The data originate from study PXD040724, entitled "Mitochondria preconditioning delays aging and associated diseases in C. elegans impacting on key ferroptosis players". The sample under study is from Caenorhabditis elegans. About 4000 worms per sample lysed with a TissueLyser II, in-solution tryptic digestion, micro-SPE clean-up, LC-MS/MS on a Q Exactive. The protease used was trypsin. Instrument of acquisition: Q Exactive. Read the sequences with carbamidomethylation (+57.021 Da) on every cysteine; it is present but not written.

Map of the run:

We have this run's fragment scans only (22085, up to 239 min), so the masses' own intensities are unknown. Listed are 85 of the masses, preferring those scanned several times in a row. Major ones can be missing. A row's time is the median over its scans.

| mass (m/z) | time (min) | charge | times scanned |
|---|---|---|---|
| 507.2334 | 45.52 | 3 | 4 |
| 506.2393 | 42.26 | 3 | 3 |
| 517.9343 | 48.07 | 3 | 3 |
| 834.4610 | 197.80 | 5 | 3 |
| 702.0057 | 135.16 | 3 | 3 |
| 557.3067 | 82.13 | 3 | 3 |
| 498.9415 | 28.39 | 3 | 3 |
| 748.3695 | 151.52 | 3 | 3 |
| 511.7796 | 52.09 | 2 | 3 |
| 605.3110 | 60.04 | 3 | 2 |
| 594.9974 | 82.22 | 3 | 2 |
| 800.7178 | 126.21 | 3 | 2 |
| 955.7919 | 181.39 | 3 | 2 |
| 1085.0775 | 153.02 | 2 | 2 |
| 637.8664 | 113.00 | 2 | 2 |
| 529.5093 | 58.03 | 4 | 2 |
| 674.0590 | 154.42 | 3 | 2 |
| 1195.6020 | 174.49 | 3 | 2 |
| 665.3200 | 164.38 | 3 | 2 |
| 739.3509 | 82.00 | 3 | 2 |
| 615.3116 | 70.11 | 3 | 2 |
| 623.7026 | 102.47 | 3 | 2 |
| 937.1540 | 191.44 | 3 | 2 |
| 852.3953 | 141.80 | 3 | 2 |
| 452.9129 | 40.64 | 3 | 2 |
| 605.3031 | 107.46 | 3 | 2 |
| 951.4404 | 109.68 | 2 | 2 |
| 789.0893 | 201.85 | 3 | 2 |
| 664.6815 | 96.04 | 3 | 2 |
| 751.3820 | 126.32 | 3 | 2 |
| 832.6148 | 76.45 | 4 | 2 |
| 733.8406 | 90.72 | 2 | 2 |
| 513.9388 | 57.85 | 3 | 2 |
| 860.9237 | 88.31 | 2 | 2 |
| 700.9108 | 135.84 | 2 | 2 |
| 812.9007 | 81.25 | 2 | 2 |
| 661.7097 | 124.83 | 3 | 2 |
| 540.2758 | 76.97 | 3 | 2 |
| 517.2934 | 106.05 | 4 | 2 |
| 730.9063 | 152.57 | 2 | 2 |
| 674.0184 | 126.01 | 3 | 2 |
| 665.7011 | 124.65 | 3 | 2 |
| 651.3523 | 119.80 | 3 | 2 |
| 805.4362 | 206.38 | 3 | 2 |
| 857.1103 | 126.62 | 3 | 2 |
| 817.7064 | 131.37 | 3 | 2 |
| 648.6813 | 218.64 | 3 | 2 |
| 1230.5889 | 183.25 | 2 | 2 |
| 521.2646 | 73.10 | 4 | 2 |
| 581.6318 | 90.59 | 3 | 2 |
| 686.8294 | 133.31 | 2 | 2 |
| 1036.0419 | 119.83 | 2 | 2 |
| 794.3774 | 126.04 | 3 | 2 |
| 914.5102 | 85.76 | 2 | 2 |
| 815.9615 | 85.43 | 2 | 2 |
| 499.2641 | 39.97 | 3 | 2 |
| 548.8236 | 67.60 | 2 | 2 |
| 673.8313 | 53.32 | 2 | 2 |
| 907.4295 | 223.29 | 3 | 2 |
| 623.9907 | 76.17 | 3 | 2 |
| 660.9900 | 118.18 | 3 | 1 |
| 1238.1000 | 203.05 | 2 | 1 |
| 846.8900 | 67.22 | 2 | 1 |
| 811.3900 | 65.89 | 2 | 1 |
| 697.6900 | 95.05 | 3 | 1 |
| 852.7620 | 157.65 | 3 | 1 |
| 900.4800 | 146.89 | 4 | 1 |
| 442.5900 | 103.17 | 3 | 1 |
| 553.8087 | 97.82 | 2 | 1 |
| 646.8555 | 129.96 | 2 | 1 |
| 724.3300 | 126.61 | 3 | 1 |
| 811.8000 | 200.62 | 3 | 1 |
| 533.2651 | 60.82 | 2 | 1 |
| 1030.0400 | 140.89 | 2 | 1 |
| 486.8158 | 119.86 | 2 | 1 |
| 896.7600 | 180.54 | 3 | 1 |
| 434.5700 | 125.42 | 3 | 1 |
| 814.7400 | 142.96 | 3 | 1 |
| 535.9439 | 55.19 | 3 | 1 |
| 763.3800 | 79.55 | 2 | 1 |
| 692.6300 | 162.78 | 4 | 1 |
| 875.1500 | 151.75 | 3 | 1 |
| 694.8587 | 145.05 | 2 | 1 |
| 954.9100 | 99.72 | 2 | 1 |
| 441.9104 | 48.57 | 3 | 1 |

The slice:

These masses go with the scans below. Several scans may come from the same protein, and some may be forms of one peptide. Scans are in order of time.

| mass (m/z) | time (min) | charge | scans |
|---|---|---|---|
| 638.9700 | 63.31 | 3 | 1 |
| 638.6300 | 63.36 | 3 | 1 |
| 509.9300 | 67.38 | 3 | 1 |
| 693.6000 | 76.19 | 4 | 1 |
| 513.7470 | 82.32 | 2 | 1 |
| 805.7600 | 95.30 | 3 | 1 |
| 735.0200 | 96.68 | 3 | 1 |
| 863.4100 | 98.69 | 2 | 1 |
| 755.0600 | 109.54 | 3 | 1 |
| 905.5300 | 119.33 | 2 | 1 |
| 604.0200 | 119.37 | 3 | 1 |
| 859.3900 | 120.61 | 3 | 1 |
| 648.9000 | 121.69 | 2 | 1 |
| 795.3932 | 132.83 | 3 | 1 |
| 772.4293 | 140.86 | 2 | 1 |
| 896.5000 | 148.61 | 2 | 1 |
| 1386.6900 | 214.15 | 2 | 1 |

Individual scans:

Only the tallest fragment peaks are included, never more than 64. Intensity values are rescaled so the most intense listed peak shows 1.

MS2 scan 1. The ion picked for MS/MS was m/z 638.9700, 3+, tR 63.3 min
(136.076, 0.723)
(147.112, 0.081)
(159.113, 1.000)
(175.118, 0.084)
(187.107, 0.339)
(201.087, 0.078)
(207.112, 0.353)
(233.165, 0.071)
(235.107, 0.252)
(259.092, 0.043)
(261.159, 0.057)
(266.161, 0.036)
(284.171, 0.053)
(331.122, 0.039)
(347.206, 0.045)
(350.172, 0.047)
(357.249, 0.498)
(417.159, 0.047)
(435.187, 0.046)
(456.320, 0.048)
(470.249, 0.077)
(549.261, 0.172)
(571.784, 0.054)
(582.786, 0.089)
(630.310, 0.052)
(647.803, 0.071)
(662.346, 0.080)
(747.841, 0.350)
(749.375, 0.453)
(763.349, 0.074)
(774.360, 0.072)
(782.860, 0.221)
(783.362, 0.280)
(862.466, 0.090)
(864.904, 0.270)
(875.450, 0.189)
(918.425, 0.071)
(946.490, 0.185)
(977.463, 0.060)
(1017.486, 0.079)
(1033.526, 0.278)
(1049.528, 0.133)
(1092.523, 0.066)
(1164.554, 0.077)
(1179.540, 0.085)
Ions assigned:
- 136.076: imm(Y)
- 147.112: y1
- 159.113: a2
- 187.107: b2
- 201.087: internal-AE
- 207.112: internal-YA-CO
- 235.107: internal-YA
- 259.092: internal-EE
- 266.161: y2-H2O
- 284.171: y2
- 350.172: b3
- 435.187: internal-YAAE
- 470.249: y3
- 582.786: y10++
- 774.360: y14-NH3++
- 782.860: y14++
- 783.362: y14++ 13C
- 875.450: y7
- 946.490: y8
- 1033.526: y9
- 1164.554: y10
Top candidate: SVYAAEEMSAGGYKWHK as its M+1 isotope
Confidence: very strong, 99%

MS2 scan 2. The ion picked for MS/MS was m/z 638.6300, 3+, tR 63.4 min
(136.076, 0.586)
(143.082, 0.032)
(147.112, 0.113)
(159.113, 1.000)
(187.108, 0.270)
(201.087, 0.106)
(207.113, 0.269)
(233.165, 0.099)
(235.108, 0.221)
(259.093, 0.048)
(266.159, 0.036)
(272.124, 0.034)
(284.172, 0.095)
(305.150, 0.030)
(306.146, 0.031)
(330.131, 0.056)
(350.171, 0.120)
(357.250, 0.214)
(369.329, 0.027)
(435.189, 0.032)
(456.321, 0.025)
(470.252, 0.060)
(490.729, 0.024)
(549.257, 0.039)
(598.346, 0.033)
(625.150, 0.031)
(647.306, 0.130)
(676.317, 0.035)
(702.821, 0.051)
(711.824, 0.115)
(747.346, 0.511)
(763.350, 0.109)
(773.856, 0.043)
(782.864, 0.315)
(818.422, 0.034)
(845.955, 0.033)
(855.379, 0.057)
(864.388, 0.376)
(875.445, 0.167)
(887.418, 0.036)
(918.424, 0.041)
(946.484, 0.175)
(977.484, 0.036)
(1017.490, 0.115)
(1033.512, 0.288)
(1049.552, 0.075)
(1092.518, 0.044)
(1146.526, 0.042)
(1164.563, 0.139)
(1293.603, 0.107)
Ions assigned:
- 136.076: imm(Y)
- 143.082: internal-AA
- 147.112: y1
- 159.113: a2
- 187.108: b2
- 201.087: internal-AE
- 207.113: internal-YA-CO
- 235.108: internal-YA
- 259.093: internal-EE
- 266.159: y2-H2O
- 272.124: internal-AAE
- 284.172: y2
- 306.146: internal-YAA
- 330.131: internal-AEE
- 350.171: b3
- 435.189: internal-YAAE
- 470.252: y3
- 598.346: y4
- 647.306: y11++
- 702.821: y12-H2O++
- 711.824: y12++
- 747.346: y13++
- 773.856: y14-H2O++
- 782.864: y14++
- 818.422: y6
- 864.388: y15++
- 875.445: y7
- 946.484: y8
- 1033.512: y9
- 1164.563: y10
- 1293.603: y11
Top candidate: SVYAAEEMSAGGYKWHK
Confidence: very strong, 99%

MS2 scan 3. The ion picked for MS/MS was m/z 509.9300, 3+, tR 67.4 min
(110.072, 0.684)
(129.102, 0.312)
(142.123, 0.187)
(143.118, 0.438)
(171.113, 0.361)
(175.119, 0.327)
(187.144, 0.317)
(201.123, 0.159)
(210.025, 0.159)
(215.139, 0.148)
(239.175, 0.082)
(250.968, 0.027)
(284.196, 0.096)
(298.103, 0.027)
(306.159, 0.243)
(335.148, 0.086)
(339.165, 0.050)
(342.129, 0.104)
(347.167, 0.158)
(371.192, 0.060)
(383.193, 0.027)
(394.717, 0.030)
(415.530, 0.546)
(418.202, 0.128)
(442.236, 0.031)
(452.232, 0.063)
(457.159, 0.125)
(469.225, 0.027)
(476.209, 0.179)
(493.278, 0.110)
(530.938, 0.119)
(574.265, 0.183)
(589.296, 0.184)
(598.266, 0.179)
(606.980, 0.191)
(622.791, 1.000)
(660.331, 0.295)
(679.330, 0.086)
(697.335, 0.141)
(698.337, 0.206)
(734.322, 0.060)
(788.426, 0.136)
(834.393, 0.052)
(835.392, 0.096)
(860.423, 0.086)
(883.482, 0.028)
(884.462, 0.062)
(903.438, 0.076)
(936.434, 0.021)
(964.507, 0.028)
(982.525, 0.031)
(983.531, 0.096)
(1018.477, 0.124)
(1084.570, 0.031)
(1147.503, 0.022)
Ions assigned:
- 143.118: a2
- 171.113: b2
- 175.119: y1
- 284.196: b3
- 342.129: internal-PED
- 347.167: y3
- 371.192: internal-AIEG
- 394.717: y7++
- 415.530: y11+++
- 452.232: y8++
- 457.159: internal-PEDD
- 476.209: y4
- 574.265: y10++
- 589.296: y5
- 622.791: y11++
- 660.331: y6
- 679.330: y12++
- 788.426: y7
- 1018.477: y9
Top candidate: GLLPEDDKAIEGDR
Confidence: strong, 90%

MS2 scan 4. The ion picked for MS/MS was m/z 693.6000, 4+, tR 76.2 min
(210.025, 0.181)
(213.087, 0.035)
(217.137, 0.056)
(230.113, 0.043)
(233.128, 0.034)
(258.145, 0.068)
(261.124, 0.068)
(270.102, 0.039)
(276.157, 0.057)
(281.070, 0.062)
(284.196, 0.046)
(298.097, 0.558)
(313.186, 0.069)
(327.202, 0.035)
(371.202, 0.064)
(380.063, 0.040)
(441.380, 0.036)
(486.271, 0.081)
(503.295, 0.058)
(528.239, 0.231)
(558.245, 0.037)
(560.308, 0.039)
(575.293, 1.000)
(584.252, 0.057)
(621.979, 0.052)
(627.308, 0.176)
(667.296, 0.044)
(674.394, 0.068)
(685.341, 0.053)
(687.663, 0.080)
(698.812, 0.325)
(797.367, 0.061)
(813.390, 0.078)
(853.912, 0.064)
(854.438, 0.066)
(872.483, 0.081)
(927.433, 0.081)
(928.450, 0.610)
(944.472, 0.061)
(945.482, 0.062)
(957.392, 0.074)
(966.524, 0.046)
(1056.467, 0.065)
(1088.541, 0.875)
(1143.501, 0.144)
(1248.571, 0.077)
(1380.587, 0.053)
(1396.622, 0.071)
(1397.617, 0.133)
Ions assigned:
- 258.145: y2-H2O
- 276.157: y2
- 313.186: internal-PSK
- 486.271: b4-NH3
- 503.295: b4
- 528.239: y4
- 560.308: internal-PYVTV
- 584.252: y9-NH3++
- 627.308: y5
- 698.812: y11++
- 813.390: y6
- 927.433: y7
- 1056.467: y8
- 1396.622: y11
- 1397.617: y11 13C
Top candidate: KVFQPSKPYVTVPDQENWVHDEK as its M+1 isotope
Confidence: strong, 90%

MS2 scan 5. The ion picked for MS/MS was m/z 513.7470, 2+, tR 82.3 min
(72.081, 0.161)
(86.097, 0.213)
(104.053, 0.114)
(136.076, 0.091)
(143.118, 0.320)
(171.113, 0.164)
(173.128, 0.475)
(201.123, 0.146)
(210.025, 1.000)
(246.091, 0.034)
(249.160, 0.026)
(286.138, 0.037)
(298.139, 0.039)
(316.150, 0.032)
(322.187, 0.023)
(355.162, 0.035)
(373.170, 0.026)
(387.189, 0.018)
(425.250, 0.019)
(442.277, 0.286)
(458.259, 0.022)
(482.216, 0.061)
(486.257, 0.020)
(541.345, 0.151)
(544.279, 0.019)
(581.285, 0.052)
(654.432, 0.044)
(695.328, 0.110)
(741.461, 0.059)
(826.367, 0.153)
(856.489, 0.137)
Ions assigned:
- 72.081: imm(V)
- 86.097: imm(L/I)
- 104.053: imm(M)
- 173.128: a2
- 201.123: b2
- 322.187: y2
- 482.216: y3
- 581.285: y4
- 695.328: y5
- 826.367: y6
Top candidate: SIMNVCFR
Confidence: very strong, 99%
Probable second peptide in the scan: AVDSLVPIGR, charge 2, m/z 513.80; its peaks: b2 171.113, b3 286.138, b4 373.170, y4 442.277, b5 486.257, y5 541.345, y6 654.432, y7 741.461, y8 856.489

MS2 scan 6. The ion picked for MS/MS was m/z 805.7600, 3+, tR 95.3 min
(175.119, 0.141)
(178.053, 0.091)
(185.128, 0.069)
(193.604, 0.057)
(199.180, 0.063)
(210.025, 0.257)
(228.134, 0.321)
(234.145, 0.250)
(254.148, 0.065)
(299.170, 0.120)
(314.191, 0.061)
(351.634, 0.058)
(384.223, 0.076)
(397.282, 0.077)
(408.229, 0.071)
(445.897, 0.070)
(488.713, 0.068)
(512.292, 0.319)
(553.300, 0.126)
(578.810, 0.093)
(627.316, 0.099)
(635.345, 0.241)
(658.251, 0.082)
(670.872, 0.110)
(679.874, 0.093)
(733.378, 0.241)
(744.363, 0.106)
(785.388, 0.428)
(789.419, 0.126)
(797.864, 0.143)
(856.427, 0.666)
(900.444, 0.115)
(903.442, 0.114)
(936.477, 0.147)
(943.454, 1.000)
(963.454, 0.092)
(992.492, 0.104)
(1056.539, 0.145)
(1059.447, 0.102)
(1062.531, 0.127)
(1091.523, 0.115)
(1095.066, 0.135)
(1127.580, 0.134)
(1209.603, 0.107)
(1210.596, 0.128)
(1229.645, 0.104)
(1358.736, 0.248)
Ions assigned: no ion series assigned
Top candidate: unidentified

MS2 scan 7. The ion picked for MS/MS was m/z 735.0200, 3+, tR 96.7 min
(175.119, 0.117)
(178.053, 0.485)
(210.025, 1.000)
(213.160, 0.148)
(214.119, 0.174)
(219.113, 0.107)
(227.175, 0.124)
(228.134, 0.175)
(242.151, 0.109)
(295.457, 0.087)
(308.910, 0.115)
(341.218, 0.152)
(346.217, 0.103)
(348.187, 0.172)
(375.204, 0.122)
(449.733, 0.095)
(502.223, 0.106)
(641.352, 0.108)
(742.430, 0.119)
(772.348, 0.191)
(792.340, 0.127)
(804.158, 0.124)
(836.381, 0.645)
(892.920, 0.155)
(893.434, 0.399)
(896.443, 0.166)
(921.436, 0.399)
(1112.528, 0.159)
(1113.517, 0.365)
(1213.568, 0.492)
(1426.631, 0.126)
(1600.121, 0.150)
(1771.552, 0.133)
Ions assigned:
- 214.119: b3
- 228.134: internal-GLG
- 242.151: internal-LGA
- 348.187: y4
- 375.204: internal-GFGL
- 772.348: y15++
- 836.381: y17++
- 892.920: y18++
- 896.443: y9
- 921.436: y19++
- 1112.528: y11
- 1213.568: y12
Top candidate: GVGFGLGAGCLTTDSGEKFGGSK as its M+1 isotope
Confidence: strong, 90%

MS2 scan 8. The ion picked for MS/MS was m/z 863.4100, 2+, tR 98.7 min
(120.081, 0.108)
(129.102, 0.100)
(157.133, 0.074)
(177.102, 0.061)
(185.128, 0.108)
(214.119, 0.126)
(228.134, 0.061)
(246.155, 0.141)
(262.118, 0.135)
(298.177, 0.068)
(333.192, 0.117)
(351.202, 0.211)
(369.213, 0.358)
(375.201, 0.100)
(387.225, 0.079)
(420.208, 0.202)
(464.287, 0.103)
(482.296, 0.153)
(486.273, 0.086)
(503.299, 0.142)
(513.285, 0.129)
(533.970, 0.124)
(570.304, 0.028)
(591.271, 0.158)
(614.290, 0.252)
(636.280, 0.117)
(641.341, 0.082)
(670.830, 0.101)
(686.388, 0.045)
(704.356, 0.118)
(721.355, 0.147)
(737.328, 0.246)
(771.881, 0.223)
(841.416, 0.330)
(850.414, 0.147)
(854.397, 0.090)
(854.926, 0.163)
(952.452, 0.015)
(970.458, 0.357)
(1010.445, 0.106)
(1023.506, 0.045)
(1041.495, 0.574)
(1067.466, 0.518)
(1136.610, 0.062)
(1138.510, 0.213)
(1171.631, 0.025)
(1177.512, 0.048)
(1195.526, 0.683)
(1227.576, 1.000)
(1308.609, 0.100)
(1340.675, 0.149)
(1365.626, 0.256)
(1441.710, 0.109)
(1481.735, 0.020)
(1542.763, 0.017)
Ions assigned:
- 120.081: imm(F)
- 129.102: a2
- 214.119: b3
- 228.134: internal-GLG
- 262.118: internal-GFG
- 420.208: y4
- 513.285: b6-H2O
- 570.304: b7-H2O
- 636.280: y6
- 641.341: b8-H2O
- 737.328: y7
- 850.414: y8
- 854.397: prec-H2O++
- 1010.445: y9
- 1067.466: y10
- 1138.510: y11
- 1177.512: y12-H2O
- 1195.526: y12
- 1308.609: y13
- 1365.626: y14
Top candidate: GVGFGLGAGCLTTDSGEK
Confidence: very strong, 99%
Probable second peptide in the scan: ALTTIWAEHLSEEAR, charge 2, m/z 863.95; its peaks: b2 185.128, y2 246.155, y3 375.201, b4 387.225, y5 591.271, b6 686.388, y6 704.356, y7 841.416, y8 970.458, y9 1041.495, b10 1136.610, y10 1227.576, y12 1441.710, b13 1481.735

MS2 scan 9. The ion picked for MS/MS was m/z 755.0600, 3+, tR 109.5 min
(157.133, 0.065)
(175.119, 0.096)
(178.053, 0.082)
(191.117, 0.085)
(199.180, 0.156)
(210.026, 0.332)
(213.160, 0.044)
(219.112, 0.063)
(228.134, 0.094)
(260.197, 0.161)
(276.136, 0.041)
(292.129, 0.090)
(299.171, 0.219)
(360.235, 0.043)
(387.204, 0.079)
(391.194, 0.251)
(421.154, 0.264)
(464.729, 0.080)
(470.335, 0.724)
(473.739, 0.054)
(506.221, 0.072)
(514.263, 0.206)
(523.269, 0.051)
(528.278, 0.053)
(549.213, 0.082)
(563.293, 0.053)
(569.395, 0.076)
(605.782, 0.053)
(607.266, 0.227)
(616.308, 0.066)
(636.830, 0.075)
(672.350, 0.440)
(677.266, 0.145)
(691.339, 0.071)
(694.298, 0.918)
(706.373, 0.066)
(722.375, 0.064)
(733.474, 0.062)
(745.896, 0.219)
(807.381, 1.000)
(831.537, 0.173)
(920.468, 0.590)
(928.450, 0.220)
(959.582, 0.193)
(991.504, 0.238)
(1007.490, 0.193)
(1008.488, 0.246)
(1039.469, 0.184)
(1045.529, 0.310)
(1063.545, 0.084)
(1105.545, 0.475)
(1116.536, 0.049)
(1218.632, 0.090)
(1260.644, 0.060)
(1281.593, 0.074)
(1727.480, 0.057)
Ions assigned:
- 175.119: y1
- 191.117: a2
- 213.160: internal-VI
- 219.112: b2
- 228.134: internal-IN
- 276.136: internal-FQ
- 299.171: internal-INA
- 391.194: y3
- 464.729: b9-H2O++
- 473.739: b9++
- 506.221: y4
- 514.263: b10-H2O++
- 523.269: b10++
- 607.266: y5
- 636.830: b12++
- 672.350: b13++
- 677.266: y6-NH3
- 691.339: b6
- 694.298: y6
- 807.381: y7
- 920.468: y8
- 928.450: b9-H2O
- 991.504: y9
- 1045.529: b10
- 1105.545: y10
- 1218.632: y11
Top candidate: AFQKTDGPTVINALISTDSER
Confidence: very strong, 99%
Probable second peptide in the scan: CPYQQVYVPILK, charge 2, m/z 754.41; its peaks: y2 260.197, b3 421.154, y4 470.335, b4 549.213, y7 831.537

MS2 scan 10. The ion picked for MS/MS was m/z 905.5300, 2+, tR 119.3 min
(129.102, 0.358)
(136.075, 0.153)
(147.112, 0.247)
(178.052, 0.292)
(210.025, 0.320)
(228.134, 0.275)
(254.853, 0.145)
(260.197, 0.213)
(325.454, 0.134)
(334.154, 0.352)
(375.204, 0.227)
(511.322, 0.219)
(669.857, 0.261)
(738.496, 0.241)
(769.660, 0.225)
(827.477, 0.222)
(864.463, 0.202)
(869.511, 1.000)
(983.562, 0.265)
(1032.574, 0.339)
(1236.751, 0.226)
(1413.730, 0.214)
Ions assigned:
- 129.102: y1-H2O
- 147.112: y1
- 228.134: b2
- 260.197: y2
- 375.204: b3
- 669.857: b13++
- 827.477: y7
- 983.562: b10
- 1236.751: y11
Top candidate: INFAAGPAKLPEEVLLK
Confidence: strong, 90%

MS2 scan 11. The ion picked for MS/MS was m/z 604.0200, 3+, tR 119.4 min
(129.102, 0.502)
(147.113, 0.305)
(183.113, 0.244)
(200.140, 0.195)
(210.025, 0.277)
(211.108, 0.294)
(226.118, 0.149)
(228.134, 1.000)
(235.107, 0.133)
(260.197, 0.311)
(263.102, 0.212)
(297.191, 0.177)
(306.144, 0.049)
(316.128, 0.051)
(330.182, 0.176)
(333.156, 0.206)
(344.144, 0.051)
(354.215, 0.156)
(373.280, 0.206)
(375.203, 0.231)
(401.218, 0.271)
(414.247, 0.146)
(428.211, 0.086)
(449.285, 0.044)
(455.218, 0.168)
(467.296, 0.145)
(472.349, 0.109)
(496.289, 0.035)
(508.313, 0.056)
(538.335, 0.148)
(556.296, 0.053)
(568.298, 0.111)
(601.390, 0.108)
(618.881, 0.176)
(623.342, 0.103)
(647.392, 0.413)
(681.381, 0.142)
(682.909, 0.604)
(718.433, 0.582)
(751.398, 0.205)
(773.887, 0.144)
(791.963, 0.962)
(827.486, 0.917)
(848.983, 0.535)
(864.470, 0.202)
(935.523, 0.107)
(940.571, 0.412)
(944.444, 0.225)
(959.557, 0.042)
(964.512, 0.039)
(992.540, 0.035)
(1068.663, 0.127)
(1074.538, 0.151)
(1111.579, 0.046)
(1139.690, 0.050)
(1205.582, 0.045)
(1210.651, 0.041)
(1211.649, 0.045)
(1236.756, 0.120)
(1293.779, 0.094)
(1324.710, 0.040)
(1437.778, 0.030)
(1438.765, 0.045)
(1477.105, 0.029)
Same neutral mass as scan 10, at another charge and at about the same time. Recurring here: that scan's b2, b3, y1, y2, y7 and y11.
Ions assigned:
- 129.102: y1-H2O
- 147.113: y1
- 200.140: a2
- 211.108: b2-NH3
- 226.118: internal-AGP
- 228.134: b2
- 260.197: y2
- 297.191: internal-PAK
- 333.156: internal-NFA
- 354.215: internal-GPAK
- 373.280: y3
- 375.203: b3
- 414.247: y7++
- 472.349: y4
- 568.298: internal-PEEVL
- 601.390: y5
- 618.881: y11++
- 647.392: y12++
- 681.381: internal-PEEVLL
- 682.909: y13++
- 718.433: y14++
- 791.963: y15++
- 827.486: y7
- 848.983: y16++
- 940.571: y8
- 1068.663: y9
- 1236.756: y11
- 1293.779: y12
- 1437.778: b14
Top candidate: INFAAGPAKLPEEVLLK
Confidence: very strong, 99%

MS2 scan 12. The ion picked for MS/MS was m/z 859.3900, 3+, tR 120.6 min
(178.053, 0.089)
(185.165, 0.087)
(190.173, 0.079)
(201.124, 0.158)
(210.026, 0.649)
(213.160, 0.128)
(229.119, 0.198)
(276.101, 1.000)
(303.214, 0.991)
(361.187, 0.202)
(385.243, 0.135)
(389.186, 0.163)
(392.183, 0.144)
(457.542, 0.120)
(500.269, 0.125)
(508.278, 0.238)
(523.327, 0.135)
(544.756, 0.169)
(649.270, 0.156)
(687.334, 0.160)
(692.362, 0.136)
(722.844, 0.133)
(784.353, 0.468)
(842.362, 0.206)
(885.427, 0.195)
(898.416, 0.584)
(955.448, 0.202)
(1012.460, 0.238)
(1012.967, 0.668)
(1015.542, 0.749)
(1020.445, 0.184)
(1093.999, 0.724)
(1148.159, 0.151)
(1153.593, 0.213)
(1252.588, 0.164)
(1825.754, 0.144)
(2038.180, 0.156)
Ions assigned:
- 201.124: internal-DI-CO
- 229.119: internal-DI
- 276.101: b3
- 303.214: y2
- 361.187: a4
- 389.186: b4
- 392.183: internal-IYD
- 649.270: b6-H2O
- 784.353: y13++
- 885.427: y7
- 898.416: y15++
- 1012.460: y17++
- 1012.967: y17++ 13C
- 1093.999: y18++
- 1252.588: y10
Top candidate: SGMIYDIIDNSNGFYHCAVDKR as its M+1 isotope
Confidence: moderate, 70%
Lower-ranked matches: SGMIYDIIDNSN[Deamidated]GFYHCAVDKR, very weak, 10%

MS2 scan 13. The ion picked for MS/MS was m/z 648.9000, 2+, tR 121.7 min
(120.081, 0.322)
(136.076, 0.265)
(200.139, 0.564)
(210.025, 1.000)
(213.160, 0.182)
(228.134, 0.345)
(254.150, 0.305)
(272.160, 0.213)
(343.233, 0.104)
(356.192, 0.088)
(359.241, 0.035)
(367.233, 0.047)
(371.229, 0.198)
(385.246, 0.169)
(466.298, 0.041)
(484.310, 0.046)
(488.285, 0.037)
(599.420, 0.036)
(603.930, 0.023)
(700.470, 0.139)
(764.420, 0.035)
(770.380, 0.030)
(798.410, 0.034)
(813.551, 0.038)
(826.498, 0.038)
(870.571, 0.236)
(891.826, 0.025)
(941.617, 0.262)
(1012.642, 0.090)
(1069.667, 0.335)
Ions assigned:
- 200.139: a2
- 213.160: internal-IV
- 228.134: b2
- 254.150: internal-GLT-H2O
- 272.160: internal-GLT
- 356.192: b4
- 385.246: internal-GLTI
- 599.420: y5
- 700.470: y6
- 813.551: y7
- 870.571: y8
- 941.617: y9
- 1012.642: y10
- 1069.667: y11
Top candidate: NLGAAGLTIVIVR
Confidence: very strong, 99%

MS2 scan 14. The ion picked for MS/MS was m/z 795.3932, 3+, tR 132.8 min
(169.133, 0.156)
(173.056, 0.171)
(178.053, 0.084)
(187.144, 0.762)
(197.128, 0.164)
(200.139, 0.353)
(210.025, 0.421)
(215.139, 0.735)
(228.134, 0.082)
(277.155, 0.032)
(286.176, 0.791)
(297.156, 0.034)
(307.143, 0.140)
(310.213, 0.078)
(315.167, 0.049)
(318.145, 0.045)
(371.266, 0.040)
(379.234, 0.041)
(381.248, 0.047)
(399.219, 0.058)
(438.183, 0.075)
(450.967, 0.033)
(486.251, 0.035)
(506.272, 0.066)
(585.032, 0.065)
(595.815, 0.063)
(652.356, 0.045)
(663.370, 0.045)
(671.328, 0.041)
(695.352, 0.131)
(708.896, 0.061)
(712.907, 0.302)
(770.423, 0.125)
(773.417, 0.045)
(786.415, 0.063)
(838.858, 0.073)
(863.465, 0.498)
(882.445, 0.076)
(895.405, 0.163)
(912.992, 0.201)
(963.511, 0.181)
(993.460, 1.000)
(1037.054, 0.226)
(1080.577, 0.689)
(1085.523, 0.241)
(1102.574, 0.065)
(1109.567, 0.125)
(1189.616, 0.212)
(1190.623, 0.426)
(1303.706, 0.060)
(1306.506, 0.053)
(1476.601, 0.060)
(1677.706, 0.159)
Ions assigned:
- 187.144: a2
- 197.128: b2-H2O
- 215.139: b2
- 286.176: b3
- 307.143: y2
- 310.213: internal-LPV
- 381.248: b4-H2O
- 438.183: y3
- 838.858: y13++
- 895.405: y14++
- 993.460: y16++
- 1085.523: y18++
- 1476.601: y11
Top candidate: TLALPVLSLTAECRYEEMCK
Confidence: strong, 90%

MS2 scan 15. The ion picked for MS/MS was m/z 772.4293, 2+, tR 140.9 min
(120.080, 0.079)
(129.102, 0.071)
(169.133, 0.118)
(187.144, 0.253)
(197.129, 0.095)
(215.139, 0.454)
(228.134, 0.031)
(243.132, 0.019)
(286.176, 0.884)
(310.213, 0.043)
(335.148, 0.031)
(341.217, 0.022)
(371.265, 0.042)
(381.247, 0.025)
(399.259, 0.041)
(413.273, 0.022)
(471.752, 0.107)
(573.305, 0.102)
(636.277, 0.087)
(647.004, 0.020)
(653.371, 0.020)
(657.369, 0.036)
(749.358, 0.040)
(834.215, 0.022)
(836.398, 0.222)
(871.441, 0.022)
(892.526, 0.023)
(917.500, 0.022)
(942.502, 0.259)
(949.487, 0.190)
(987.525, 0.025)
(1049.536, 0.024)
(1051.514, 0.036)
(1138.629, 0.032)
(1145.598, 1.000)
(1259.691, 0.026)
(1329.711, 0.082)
Against scan 14, the neutral mass is about 840.31 Da lighter. The peaks in common include scan 14's b2 and b3. Shifted by that mass, divided by the ion's charge: that scan's y11 to 636.277 (y5 here), y16++ to 573.305 (y10++ here).
Ions assigned:
- 187.144: a2
- 197.129: b2-H2O
- 215.139: b2
- 286.176: b3
- 310.213: internal-LPV
- 335.148: y2
- 371.265: a4
- 381.247: b4-H2O
- 399.259: b4
- 413.273: internal-VLSL
- 573.305: y10++
- 636.277: y5
- 749.358: y6
- 836.398: y7
- 949.487: y8
- 1145.598: y10
- 1329.711: y12
Top candidate: TLALPVLSLTAECR
Confidence: very strong, 99%

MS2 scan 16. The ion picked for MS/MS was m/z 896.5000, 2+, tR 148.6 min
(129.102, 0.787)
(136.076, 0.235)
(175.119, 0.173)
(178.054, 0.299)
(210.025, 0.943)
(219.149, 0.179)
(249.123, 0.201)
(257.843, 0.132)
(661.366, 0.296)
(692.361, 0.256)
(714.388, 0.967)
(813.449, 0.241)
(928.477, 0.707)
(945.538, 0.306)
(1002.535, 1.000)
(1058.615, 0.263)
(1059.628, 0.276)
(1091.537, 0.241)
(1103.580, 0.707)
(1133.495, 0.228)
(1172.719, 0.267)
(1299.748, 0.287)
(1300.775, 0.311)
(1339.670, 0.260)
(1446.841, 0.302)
Ions assigned:
- 175.119: y1
- 945.538: y8
- 1058.615: y9
- 1299.748: y12
- 1446.841: y13
Top candidate: SKEFGALLNETISLIR as its M+1 isotope
Confidence: strong, 90%

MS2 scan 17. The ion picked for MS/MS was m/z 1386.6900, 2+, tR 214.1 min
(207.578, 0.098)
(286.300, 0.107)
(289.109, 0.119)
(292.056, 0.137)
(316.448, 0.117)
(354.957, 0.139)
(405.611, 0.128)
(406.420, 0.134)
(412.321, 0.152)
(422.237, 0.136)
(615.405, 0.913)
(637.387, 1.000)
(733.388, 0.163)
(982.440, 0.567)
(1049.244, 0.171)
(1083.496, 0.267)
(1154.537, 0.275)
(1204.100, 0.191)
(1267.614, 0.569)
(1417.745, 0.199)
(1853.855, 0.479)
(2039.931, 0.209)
Ions assigned:
- 422.237: y3
- 733.388: b7
- 982.440: y7
- 1083.496: y8
- 1154.537: y9
- 1267.614: y10
- 1853.855: y15
Top candidate: ASLYNAISVEETQVLATWMNEFQK
Confidence: strong, 90%

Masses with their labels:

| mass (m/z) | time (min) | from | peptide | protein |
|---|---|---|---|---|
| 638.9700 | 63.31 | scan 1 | SVYAAEEMSAGGYKWHK as its M+1 isotope | mlp-1 |
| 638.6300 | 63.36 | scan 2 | SVYAAEEMSAGGYKWHK | mlp-1 |
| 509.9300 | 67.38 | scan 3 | GLLPEDDKAIEGDR | hacl-1 |
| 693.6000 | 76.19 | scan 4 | KVFQPSKPYVTVPDQENWVHDEK as its M+1 isotope | F26H9.5 |
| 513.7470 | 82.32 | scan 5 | SIMNVCFR | F26H9.5 |
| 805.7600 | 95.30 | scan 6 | unknown | - |
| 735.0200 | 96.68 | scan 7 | GVGFGLGAGCLTTDSGEKFGGSK as its M+1 isotope | mlp-1 |
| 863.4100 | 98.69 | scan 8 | GVGFGLGAGCLTTDSGEK | mlp-1 |
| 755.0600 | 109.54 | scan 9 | AFQKTDGPTVINALISTDSER | hacl-1 |
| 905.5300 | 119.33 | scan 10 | INFAAGPAKLPEEVLLK | F26H9.5 |
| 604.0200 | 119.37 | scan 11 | INFAAGPAKLPEEVLLK | F26H9.5 |
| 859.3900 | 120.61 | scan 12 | SGMIYDIIDNSNGFYHCAVDKR as its M+1 isotope (modification uncertain) | F26H9.5 |
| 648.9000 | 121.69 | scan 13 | NLGAAGLTIVIVR | F26H9.5 |
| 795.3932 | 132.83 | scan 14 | TLALPVLSLTAECRYEEMCK | hacl-1 |
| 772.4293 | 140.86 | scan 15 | TLALPVLSLTAECR | hacl-1 |
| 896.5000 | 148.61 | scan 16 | SKEFGALLNETISLIR as its M+1 isotope | F26H9.5 |
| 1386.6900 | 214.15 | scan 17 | ASLYNAISVEETQVLATWMNEFQK | F26H9.5 |

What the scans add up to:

- Scans 1, 2, 7 and 8: 3 peptides of Cysteine-rich protein 1 (mlp-1, H2KZV8). These scans cover residues 17-33 and 71-93 of its 113 residues.
- Scans 3, 9, 14 and 15: 4 peptides of 2-hydroxyacyl-CoA lyase (hacl-1, Q17474). These scans cover residues 546-579 and 601-621 of its 634 residues.
- Scans 4, 5, 10, 11, 12, 13, 16 and 17: 7 peptides of Probable phosphoserine aminotransferase (F26H9.5, P91856). These scans cover residues 8-24, 46-61, 121-143, 200-212, 274-295, 298-305 and 342-365 of its 370 residues.